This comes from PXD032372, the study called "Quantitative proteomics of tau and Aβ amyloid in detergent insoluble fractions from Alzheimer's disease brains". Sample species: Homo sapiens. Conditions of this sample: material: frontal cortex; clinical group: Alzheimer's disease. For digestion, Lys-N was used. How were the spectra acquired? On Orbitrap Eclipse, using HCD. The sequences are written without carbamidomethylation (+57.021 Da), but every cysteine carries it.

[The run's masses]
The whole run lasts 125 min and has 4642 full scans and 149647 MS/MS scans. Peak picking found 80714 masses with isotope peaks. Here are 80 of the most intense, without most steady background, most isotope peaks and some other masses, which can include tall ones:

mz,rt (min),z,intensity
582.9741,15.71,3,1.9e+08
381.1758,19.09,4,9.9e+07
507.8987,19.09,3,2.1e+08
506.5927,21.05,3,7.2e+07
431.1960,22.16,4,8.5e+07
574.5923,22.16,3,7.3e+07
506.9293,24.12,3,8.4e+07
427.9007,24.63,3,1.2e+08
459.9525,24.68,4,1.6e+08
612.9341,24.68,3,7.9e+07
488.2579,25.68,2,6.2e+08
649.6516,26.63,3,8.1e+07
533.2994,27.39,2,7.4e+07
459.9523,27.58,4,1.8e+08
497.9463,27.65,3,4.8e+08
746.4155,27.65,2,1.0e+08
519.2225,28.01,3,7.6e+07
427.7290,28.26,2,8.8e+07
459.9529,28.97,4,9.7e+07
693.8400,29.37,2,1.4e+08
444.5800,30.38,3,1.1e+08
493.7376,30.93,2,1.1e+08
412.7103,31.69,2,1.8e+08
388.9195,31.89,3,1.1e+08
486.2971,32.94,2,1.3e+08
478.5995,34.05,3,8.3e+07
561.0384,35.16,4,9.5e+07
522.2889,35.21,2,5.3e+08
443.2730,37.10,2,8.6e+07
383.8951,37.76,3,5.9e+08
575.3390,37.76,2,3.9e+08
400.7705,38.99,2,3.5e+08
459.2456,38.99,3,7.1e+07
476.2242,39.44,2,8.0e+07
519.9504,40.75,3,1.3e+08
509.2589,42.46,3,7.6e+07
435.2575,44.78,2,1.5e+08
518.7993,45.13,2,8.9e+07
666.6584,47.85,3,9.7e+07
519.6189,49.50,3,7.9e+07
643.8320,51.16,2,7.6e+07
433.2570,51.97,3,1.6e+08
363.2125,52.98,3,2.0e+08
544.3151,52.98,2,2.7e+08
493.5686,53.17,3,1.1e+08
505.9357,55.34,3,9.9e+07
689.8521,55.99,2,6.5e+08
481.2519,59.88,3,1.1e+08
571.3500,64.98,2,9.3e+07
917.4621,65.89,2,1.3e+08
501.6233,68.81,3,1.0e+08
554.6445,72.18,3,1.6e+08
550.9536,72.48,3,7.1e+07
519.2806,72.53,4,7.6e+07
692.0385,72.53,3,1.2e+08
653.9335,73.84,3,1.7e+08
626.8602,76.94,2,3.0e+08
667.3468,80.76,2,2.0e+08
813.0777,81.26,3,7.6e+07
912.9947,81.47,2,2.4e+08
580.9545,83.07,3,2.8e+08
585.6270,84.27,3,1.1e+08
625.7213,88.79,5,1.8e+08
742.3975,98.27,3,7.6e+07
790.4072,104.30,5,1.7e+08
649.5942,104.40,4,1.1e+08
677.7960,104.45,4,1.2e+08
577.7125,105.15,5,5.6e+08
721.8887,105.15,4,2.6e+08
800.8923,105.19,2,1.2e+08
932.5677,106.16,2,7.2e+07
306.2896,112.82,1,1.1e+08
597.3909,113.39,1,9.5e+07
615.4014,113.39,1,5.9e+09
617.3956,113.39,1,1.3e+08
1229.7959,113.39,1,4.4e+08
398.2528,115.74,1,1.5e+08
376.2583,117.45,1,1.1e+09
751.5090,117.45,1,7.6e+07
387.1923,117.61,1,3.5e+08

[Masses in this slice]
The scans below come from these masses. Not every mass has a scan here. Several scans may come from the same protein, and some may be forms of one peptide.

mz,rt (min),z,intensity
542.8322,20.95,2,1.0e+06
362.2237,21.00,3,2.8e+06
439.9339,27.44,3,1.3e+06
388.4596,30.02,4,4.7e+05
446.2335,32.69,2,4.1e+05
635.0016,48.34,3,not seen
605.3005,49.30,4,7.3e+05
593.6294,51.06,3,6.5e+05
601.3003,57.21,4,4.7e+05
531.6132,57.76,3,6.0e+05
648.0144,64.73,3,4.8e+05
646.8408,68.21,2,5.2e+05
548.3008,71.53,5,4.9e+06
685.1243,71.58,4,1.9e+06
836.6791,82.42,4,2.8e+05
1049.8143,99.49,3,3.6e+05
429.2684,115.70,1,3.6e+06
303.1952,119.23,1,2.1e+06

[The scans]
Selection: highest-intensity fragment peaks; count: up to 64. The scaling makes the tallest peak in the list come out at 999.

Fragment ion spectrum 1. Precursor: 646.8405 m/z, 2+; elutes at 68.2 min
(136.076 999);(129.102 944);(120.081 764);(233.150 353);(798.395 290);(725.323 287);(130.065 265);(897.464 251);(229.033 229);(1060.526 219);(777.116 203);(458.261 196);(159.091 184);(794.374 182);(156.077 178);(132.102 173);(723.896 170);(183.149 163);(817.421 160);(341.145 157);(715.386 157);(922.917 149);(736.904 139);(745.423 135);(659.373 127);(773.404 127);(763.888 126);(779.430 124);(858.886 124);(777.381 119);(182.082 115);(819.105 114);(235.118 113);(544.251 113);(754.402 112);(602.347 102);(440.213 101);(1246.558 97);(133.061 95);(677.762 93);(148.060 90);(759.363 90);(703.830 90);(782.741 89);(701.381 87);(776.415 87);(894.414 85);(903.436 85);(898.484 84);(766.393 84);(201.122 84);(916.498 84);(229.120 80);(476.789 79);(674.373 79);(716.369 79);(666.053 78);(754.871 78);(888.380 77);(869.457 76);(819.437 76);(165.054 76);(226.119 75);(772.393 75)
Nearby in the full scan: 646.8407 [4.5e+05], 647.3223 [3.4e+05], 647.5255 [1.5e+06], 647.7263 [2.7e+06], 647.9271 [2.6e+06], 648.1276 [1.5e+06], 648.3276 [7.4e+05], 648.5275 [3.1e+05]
Sequence: KSELPQDVYTI
Probability: 0.99
Fragment assignments: 132.102 (y_1); 233.150 (y_2); 458.261 (b_4); 798.395 (b_7); 897.464 (b_8); 1060.526 (b_9); 817.421 (y_7-H2O); 341.145 (int. PQD); 440.213 (int. PQDV); 136.076 (Y immonium)

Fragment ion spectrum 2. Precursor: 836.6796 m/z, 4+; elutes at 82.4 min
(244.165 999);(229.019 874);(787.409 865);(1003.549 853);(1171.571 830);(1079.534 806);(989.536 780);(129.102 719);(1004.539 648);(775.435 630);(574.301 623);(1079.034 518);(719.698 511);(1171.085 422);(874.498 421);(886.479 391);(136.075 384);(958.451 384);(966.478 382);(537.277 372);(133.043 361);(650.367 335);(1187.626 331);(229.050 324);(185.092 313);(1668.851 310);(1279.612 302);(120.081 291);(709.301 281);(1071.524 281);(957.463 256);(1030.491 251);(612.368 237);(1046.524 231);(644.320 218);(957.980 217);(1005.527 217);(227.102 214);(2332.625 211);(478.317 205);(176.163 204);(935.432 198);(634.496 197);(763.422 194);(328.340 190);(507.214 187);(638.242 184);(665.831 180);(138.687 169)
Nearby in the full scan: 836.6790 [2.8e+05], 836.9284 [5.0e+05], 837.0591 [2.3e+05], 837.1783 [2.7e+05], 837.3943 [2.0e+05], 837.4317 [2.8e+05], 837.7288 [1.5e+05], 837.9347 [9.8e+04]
Sequence: KVAVVDYVEPSPQGTRWGLGGTCVNVGCIPK
Probability: 0.90
Fragment assignments: 244.165 (y_2); 574.301 (y_5); 787.409 (y_7); 886.479 (y_8); 1046.524 (y_9); 966.478 (y_18++); 1079.034 (y_20++); 719.698 (y_20+++); 1171.085 (y_22++); 612.368 (b_6); 775.435 (b_7); 874.498 (b_8); 1003.549 (b_9); 1187.626 (b_11); 129.102 (y_1-H2O); 957.463 (y_18-H2O++); 957.980 (y_18-NH3++); 185.092 (int. PS); 227.102 (int. EP); 133.043 (C(cam) immonium); 136.075 (Y immonium); 1079.534 (y_20++ iso1)

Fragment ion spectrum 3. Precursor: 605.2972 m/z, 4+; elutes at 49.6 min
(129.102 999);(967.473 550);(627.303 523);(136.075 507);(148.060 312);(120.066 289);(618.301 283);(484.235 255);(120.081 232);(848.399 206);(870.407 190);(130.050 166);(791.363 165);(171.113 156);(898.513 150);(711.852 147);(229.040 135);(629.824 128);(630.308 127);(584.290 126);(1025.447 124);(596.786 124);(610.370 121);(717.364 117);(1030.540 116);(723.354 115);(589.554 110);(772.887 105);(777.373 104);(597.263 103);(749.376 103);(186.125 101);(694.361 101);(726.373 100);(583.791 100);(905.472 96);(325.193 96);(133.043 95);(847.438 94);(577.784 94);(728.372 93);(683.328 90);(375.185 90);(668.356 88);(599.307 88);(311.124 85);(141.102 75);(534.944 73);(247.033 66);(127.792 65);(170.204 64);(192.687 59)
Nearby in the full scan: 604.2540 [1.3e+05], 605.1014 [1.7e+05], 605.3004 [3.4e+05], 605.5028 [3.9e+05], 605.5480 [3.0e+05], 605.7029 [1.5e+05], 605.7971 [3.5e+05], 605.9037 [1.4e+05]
Sequence: KNVLGHM(+15.99)QQGGSPTPFDRNFAT
Probability: 0.90
Fragment assignments: 120.066 (y_1); 723.354 (y_6); 870.407 (y_7); 967.473 (y_8); 484.235 (y_8++); 325.193 (b_6++); 583.791 (b_11++); 627.303 (b_12++); 618.301 (b_12-H2O++); 717.364 (b_14-H2O++); 777.373 (int. PFDRNF); 120.081 (F immonium); 584.290 (b_11++ iso1)

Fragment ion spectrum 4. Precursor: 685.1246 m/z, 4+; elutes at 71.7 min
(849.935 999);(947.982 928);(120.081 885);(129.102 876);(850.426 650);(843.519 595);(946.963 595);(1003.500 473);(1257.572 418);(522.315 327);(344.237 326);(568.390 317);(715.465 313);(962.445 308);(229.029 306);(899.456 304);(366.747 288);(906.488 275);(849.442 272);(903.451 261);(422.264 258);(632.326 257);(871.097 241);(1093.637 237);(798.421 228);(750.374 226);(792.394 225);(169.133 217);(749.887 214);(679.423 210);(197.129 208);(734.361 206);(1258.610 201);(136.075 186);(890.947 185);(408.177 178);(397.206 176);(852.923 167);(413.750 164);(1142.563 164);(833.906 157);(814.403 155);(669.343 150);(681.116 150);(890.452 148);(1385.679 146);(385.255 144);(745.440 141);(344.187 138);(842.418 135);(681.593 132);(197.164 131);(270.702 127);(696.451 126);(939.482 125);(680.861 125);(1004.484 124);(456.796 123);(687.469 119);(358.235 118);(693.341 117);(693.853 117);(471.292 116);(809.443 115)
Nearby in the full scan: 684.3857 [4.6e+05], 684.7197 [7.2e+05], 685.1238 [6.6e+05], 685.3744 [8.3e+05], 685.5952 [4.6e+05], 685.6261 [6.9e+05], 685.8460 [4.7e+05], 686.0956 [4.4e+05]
Sequence: KRALVFQPVAELKDQTDFEHRIP
Probability: 0.99
Fragment assignments: 385.255 (y_3); 522.315 (y_4); 798.421 (y_6); 1142.563 (y_9); 1257.572 (y_10); 1385.679 (y_11); 693.341 (y_11++); 749.887 (y_12++); 814.403 (y_13++); 849.935 (y_14++); 899.456 (y_15++); 947.982 (y_16++); 632.326 (y_16+++); 568.390 (b_5); 715.465 (b_6); 358.235 (b_6++); 843.519 (b_7); 422.264 (b_7++); 890.452 (y_15-H2O++); 890.947 (y_15-NH3++); 939.482 (y_16-NH3++); 1003.500 (y_17-NH3++); 413.750 (b_7-NH3++); 1093.637 (b_10-NH3); 687.469 (a_6); 680.861 (p-NH3++++); 169.133 (int. PV-CO); 197.129 (int. PV); 397.206 (int. PVAE); 120.081 (F immonium); 681.116 (p-NH3++++ iso1)

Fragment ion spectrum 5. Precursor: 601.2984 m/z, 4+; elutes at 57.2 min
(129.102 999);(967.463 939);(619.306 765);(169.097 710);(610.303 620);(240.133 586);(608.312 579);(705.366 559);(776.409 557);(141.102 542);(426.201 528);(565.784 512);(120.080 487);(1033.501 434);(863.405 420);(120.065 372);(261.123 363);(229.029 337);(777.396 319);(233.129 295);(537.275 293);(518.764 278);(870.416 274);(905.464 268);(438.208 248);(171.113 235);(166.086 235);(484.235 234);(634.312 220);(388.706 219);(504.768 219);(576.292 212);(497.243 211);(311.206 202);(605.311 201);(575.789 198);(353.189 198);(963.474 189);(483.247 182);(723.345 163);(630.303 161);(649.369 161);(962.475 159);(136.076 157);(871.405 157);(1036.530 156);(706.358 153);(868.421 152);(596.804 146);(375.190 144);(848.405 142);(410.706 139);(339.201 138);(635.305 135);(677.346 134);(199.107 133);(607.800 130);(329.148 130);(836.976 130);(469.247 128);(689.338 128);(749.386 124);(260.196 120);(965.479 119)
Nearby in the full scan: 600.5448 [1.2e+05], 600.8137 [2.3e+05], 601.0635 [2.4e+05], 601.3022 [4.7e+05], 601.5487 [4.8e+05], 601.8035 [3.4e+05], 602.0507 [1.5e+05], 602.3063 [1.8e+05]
Against scan 3, the neutral mass is about 16.00 Da lighter. Shared peaks include that scan's y_1, y_6, y_7, y_8 and y_8++. Moved by the same mass, divided by the ion's charge: scan 3's b_11++ to 575.789, b_12++ to 619.306.
Sequence: KNVLGHMQQGGSPTPFDRNFAT
Probability: 0.90
Fragment assignments: 120.065 (y_1); 608.312 (y_5); 723.345 (y_6); 870.416 (y_7); 967.463 (y_8); 484.235 (y_8++); 649.369 (b_6); 1036.530 (b_9); 518.764 (b_9++); 575.789 (b_11++); 619.306 (b_12++); 610.303 (b_12-H2O++); 596.804 (p-H2O++++); 120.080 (F immonium); 576.292 (b_11++ iso1)

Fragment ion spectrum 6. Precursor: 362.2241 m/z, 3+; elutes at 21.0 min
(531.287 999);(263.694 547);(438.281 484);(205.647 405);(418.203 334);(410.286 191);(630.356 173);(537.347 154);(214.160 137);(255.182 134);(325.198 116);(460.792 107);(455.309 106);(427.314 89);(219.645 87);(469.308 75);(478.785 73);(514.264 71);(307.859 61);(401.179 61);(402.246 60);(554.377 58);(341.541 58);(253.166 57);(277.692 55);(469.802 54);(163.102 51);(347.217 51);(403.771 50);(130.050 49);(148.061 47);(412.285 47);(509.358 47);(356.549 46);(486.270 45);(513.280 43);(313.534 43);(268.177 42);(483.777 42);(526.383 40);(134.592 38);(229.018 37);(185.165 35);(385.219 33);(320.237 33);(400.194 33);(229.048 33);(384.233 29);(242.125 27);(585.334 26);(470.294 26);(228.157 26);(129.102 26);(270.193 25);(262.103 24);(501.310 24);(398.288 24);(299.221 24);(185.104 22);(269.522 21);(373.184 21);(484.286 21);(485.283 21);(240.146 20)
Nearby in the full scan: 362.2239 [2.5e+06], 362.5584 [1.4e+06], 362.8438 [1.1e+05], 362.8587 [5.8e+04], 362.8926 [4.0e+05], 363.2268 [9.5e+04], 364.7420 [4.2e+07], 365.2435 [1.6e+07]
Sequence: KRGLVLRNE
Probability: 0.99
Fragment assignments: 148.061 (y_1); 262.103 (y_2); 418.203 (y_3); 531.287 (y_4); 630.356 (y_5); 478.785 (y_8++); 455.309 (b_4); 228.157 (b_4++); 554.377 (b_5); 277.692 (b_5++); 412.285 (b_7++); 469.308 (b_8++); 130.050 (y_1-H2O); 400.194 (y_3-H2O); 401.179 (y_3-NH3); 513.280 (y_4-H2O); 514.264 (y_4-NH3); 268.177 (b_2-NH3); 134.592 (b_2-NH3++); 325.198 (b_3-NH3); 163.102 (b_3-NH3++); 438.281 (b_4-NH3); 219.645 (b_4-NH3++); 537.347 (b_5-NH3); 403.771 (b_7-NH3++); 460.792 (b_8-NH3++); 427.314 (a_4); 526.383 (a_5); 356.549 (p-NH3+++); 270.193 (int. LR); 384.233 (int. LRN)

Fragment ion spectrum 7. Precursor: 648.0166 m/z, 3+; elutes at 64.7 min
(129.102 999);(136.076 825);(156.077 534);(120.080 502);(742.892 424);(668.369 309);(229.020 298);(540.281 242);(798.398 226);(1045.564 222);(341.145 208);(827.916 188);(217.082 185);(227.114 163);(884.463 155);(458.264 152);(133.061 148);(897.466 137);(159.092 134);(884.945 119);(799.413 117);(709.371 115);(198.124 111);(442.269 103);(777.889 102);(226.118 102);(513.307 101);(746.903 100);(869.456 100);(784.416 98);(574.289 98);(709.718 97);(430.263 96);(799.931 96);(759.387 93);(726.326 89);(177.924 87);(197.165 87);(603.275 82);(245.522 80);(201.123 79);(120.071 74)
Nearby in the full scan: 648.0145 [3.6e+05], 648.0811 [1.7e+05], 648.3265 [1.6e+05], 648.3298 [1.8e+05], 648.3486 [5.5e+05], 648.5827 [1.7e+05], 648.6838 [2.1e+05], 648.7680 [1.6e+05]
Against scan 1, the neutral mass is about 649.36 Da heavier. Recurring here: that scan's b_4, b_7 and b_8.
Sequence: KSELPQDVYTIKALEAH
Probability: 0.90
Fragment assignments: 156.077 (y_1); 227.114 (y_2); 540.281 (y_5); 668.369 (y_6); 1045.564 (y_9); 742.892 (y_13++); 458.264 (b_4); 798.398 (b_7); 897.466 (b_8); 226.118 (y_4-H2O++); 198.124 (b_2-H2O); 430.263 (a_4); 217.082 (int. SE); 341.145 (int. PQD); 442.269 (int. KALE); 603.275 (int. PQDVY); 136.076 (Y immonium)

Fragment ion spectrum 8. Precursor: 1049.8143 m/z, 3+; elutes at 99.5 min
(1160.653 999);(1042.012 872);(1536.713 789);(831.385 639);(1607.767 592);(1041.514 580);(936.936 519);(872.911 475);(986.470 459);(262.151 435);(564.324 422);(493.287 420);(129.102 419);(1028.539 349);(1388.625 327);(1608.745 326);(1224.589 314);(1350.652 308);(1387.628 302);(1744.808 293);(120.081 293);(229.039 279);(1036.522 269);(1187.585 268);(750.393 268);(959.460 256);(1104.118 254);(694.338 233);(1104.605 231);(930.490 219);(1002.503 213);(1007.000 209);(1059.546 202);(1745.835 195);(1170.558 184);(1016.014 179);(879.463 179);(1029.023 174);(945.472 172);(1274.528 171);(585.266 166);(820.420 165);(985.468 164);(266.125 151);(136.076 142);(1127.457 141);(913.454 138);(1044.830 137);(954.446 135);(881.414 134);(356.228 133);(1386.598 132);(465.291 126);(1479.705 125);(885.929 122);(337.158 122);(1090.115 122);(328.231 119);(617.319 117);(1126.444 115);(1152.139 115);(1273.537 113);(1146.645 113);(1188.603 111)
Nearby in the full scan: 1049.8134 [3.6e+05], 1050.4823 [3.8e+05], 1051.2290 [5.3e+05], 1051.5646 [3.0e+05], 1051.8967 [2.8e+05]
Sequence: KCNENYTTDFIFNLYSEEGKGIFDSR
Probability: 0.90
Fragment assignments: 262.151 (y_2); 694.338 (y_6); 879.463 (y_8); 1224.589 (y_11); 1387.628 (y_12); 881.414 (y_15++); 1126.444 (b_9); 1273.537 (b_10); 1386.598 (b_11); 1744.808 (y_15-NH3); 872.911 (y_15-NH3++); 1002.503 (y_17-H2O++); 120.081 (F immonium); 136.076 (Y immonium); 1127.457 (b_9 iso1); 1388.625 (y_12 iso1)

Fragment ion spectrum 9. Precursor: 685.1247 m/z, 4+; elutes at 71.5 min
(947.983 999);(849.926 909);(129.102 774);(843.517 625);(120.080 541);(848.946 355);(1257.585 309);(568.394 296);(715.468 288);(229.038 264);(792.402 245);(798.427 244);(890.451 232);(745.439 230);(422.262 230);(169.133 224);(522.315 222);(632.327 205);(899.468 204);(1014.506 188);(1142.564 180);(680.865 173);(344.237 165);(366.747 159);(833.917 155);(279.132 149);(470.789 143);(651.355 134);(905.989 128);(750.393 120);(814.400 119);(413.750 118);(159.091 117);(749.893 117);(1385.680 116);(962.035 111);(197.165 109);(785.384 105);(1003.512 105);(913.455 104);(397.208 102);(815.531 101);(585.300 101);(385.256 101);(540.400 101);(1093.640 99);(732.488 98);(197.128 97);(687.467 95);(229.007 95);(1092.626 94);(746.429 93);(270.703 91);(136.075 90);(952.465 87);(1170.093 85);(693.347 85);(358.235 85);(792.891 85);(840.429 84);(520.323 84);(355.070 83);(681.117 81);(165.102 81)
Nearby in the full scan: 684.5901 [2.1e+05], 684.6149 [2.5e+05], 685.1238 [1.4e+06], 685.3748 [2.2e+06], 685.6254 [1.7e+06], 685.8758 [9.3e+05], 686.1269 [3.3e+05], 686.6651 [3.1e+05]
Same precursor as scan 4 and at about the same time. Recurring here: that scan's y_11, y_11++, y_12++, y_13++, y_14++, y_15++, y_16++ and y_16+++.
Sequence: KRALVFQPVAELKDQTDFEHRIP
Probability: 0.99
Fragment assignments: 385.256 (y_3); 522.315 (y_4); 651.355 (y_5); 798.427 (y_6); 913.455 (y_7); 1014.506 (y_8); 1142.564 (y_9); 1257.585 (y_10); 1385.680 (y_11); 693.347 (y_11++); 749.893 (y_12++); 814.400 (y_13++); 849.926 (y_14++); 899.468 (y_15++); 947.983 (y_16++); 632.327 (y_16+++); 568.394 (b_5); 715.468 (b_6); 358.235 (b_6++); 843.517 (b_7); 422.262 (b_7++); 470.789 (b_8++); 520.323 (b_9++); 890.451 (y_15-H2O++); 1003.512 (y_17-NH3++); 413.750 (b_7-NH3++); 1093.640 (b_10-NH3); 962.035 (b_17-NH3++); 540.400 (a_5); 687.467 (a_6); 815.531 (a_7); 680.865 (p-NH3++++); 169.133 (int. PV-CO); 197.128 (int. PV); 397.208 (int. PVAE); 120.080 (F immonium); 681.117 (p-NH3++++ iso1); 750.393 (y_12++ iso1)

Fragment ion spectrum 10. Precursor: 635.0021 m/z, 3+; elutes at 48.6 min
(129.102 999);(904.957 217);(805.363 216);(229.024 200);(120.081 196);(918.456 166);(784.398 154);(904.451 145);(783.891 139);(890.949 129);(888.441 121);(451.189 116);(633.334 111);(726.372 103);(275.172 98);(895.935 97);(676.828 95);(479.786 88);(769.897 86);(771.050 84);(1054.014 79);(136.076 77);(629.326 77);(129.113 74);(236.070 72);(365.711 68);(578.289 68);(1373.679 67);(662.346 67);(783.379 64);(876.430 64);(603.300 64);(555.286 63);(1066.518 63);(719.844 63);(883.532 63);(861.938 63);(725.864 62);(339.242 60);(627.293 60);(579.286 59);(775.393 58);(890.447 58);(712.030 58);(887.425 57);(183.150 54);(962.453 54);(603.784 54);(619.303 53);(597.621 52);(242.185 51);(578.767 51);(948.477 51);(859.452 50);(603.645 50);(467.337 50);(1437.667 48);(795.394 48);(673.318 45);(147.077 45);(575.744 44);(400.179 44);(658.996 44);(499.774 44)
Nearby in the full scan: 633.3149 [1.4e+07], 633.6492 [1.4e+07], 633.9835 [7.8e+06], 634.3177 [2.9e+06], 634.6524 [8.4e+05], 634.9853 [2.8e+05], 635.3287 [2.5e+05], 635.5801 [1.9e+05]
Sequence: no reliable match

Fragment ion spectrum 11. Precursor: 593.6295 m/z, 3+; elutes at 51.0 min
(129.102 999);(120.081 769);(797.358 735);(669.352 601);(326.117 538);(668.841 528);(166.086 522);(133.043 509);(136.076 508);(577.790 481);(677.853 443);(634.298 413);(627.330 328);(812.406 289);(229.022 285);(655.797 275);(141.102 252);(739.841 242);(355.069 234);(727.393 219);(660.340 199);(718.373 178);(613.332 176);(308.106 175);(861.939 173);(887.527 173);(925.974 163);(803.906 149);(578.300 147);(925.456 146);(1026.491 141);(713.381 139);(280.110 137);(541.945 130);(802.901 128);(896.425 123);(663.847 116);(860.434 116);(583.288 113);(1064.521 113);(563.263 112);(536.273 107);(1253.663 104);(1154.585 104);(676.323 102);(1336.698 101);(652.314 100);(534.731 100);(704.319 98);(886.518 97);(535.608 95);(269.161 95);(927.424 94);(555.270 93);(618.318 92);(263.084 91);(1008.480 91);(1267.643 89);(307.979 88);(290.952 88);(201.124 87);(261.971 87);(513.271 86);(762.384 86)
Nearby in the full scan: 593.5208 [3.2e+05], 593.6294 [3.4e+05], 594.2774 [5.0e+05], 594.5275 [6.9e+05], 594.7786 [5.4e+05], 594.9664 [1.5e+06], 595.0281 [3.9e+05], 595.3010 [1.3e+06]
Sequence: KVTPQREEGEVTVCF
Probability: 0.90
Fragment assignments: 166.086 (y_1); 326.117 (y_2); 513.271 (b_9++); 1154.585 (b_10); 577.790 (b_10++); 1253.663 (b_11); 627.330 (b_11++); 677.853 (b_12++); 727.393 (b_13++); 308.106 (y_2-H2O); 618.318 (b_11-H2O++); 1336.698 (b_12-H2O); 668.841 (b_12-H2O++); 718.373 (b_13-H2O++); 120.081 (F immonium); 133.043 (C(cam) immonium)
Another precursor seems to contribute: KHNNCM(+15.99)ASHLTPAVYARLCD/4 at m/z 594.28, with 563.263 (y_4); 634.298 (y_5); 797.358 (y_6); 1064.521 (y_9)

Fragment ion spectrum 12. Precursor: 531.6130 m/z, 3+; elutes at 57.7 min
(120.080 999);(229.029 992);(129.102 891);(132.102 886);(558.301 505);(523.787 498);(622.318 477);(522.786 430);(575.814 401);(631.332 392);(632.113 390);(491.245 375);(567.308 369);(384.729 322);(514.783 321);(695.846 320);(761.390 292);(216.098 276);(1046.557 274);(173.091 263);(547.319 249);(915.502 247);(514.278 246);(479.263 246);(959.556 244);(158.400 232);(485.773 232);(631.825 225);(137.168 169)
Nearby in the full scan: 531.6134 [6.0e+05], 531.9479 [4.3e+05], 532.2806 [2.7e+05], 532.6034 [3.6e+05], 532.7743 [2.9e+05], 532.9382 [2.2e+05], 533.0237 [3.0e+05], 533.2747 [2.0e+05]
Sequence: KRAEEFLTASQEAL
Probability: 0.90
Fragment assignments: 132.102 (y_1); 761.390 (b_6); 1046.557 (b_9); 523.787 (b_9++); 567.308 (b_10++); 631.332 (b_11++); 695.846 (b_12++); 479.263 (b_8-H2O++); 514.783 (b_9-H2O++); 558.301 (b_10-H2O++); 622.318 (b_11-H2O++); 173.091 (int. TA); 216.098 (int. SQ); 120.080 (F immonium)

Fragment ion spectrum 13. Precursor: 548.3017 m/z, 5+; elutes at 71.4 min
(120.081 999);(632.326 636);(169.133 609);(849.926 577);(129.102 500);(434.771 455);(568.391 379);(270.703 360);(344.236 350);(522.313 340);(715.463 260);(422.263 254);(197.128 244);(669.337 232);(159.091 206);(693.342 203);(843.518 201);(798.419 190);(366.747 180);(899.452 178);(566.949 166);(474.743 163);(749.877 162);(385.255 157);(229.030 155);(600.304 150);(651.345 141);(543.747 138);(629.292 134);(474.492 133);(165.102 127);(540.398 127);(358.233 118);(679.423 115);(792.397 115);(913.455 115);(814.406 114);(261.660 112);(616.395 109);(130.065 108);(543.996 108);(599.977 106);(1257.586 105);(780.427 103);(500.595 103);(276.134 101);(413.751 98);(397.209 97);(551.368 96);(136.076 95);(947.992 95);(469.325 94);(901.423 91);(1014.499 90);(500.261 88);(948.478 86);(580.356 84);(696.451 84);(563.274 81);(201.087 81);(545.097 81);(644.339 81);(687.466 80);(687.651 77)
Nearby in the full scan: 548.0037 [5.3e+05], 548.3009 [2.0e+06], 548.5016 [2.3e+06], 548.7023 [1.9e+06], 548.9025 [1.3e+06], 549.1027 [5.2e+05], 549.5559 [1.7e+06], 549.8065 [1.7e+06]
Same neutral mass as scan 9, in a different charge state and at about the same time. The peaks in common include that scan's y_10, y_11++, y_12++, y_13++, y_14++, y_15++, y_16++ and y_16+++.
Sequence: KRALVFQPVAELKDQTDFEHRIP
Probability: 0.99
Fragment assignments: 385.255 (y_3); 522.313 (y_4); 261.660 (y_4++); 798.419 (y_6); 913.455 (y_7); 1014.499 (y_8); 1257.586 (y_10); 629.292 (y_10++); 693.342 (y_11++); 749.877 (y_12++); 500.261 (y_12+++); 814.406 (y_13++); 849.926 (y_14++); 566.949 (y_14+++); 899.452 (y_15++); 599.977 (y_15+++); 947.992 (y_16++); 632.326 (y_16+++); 469.325 (b_4); 568.391 (b_5); 715.463 (b_6); 358.233 (b_6++); 843.518 (b_7); 422.263 (b_7++); 563.274 (y_9-NH3++); 551.368 (b_5-NH3); 413.751 (b_7-NH3++); 540.398 (a_5); 687.466 (a_6); 169.133 (int. PV-CO); 197.128 (int. PV); 201.087 (int. AE); 276.134 (int. FQ); 397.209 (int. PVAE); 120.081 (F immonium); 500.595 (y_12+++ iso1)

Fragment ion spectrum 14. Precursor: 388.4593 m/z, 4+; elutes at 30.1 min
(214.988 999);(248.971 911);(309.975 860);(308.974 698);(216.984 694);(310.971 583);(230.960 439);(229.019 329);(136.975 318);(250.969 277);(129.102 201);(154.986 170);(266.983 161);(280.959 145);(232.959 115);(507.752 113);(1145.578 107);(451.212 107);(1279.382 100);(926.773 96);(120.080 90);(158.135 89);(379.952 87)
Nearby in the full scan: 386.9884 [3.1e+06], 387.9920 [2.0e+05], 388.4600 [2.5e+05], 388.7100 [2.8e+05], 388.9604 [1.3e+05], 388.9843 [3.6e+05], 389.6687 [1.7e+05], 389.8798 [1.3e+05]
Sequence: no reliable match

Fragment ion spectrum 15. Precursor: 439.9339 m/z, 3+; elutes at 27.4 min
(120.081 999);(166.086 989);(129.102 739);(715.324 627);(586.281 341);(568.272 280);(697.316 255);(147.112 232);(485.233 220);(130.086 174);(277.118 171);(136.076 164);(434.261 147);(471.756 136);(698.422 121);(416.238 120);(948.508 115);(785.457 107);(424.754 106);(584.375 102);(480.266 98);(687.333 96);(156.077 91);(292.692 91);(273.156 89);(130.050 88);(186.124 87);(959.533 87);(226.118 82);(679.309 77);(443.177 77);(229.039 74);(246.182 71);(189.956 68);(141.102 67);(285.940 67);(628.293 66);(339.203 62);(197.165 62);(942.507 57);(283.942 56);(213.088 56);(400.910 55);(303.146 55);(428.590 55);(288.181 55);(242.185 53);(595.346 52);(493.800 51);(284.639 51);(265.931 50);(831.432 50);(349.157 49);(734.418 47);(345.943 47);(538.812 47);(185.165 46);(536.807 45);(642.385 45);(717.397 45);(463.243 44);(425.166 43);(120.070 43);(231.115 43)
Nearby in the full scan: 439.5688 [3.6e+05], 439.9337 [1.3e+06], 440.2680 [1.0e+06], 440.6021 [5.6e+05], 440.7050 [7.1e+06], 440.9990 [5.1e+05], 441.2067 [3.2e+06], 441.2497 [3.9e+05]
Sequence: KIKYSGGPQIVK
Probability: 0.99
Fragment assignments: 147.112 (y_1); 246.182 (y_2); 584.375 (y_5); 292.692 (y_5++); 698.422 (y_7); 785.457 (y_8); 948.508 (y_9); 538.812 (y_10++); 595.346 (y_11++); 242.185 (b_2); 339.203 (b_6++); 734.418 (b_7); 416.238 (b_8++); 959.533 (b_9); 480.266 (b_9++); 536.807 (b_10++); 129.102 (y_1-H2O); 130.086 (y_1-NH3); 717.397 (b_7-NH3); 942.507 (b_9-NH3); 471.756 (b_9-NH3++); 434.261 (p-NH3+++); 136.076 (Y immonium)

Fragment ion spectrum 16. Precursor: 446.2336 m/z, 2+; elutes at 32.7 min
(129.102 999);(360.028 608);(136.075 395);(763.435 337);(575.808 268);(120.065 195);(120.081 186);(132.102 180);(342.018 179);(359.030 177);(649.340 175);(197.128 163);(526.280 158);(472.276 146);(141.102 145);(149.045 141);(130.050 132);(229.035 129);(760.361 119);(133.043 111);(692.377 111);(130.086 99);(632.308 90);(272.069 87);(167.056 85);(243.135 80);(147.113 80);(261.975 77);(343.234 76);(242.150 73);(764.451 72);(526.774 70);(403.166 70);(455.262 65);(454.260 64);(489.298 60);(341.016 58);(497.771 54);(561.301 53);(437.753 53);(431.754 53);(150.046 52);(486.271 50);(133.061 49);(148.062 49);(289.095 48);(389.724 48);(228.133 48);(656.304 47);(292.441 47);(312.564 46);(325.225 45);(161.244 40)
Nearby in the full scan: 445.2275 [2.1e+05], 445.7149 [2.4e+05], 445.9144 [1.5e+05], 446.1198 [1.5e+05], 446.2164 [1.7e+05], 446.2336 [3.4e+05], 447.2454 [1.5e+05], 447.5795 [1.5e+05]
Sequence: KLTECQL
Probability: 0.75
Fragment assignments: 132.102 (y_1); 343.234 (b_3); 472.276 (b_4); 632.308 (b_5); 760.361 (b_6); 242.150 (y_2-H2O); 243.135 (y_2-NH3); 403.166 (y_3-NH3); 325.225 (b_3-H2O); 133.043 (C(cam) immonium)

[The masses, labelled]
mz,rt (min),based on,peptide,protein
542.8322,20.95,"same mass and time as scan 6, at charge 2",KRGLVLRNE,PFKM
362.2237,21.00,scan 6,KRGLVLRNE,PFKM
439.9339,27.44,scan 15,KIKYSGGPQIVK,PPP2R5D
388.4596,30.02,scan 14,unassigned,-
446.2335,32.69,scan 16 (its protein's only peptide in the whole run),KLTECQL (uncertain),"ADAR, if the peptide is right (rests on one peptide)"
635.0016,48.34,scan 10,unassigned,-
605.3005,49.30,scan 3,KNVLGHM(+15.99)QQGGSPTPFDRNFAT,PFKM
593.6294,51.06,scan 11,KVTPQREEGEVTVCF,DCTN4
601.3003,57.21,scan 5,KNVLGHMQQGGSPTPFDRNFAT,PFKM
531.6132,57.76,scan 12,KRAEEFLTASQEAL,PPP2R5D
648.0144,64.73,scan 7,KSELPQDVYTIKALEAH,PPP2R5D
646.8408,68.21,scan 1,KSELPQDVYTI,PPP2R5D
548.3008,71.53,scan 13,KRALVFQPVAELKDQTDFEHRIP,PFKM
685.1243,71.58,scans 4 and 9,KRALVFQPVAELKDQTDFEHRIP,PFKM
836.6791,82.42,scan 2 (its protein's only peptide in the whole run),KVAVVDYVEPSPQGTRWGLGGTCVNVGCIPK,TXNRD2 (rests on one peptide)
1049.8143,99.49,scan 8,KCNENYTTDFIFNLYSEEGKGIFDSR,PFKM
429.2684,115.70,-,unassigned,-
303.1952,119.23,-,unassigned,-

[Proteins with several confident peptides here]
- Scans 1, 7, 12 and 15: 4 peptides of Serine/threonine-protein phosphatase 2A 56 kDa regulatory subunit delta isoform (PPP2R5D, Q14738). These scans cover residues 71-82 and 572-602 of its 602 residues.
- Scans 3, 4, 5, 6, 8, 9 and 13: 4 peptides of ATP-dependent 6-phosphofructokinase, muscle type (PFKM, P08237). These scans cover residues 621-677 and 715-737 of its 780 residues.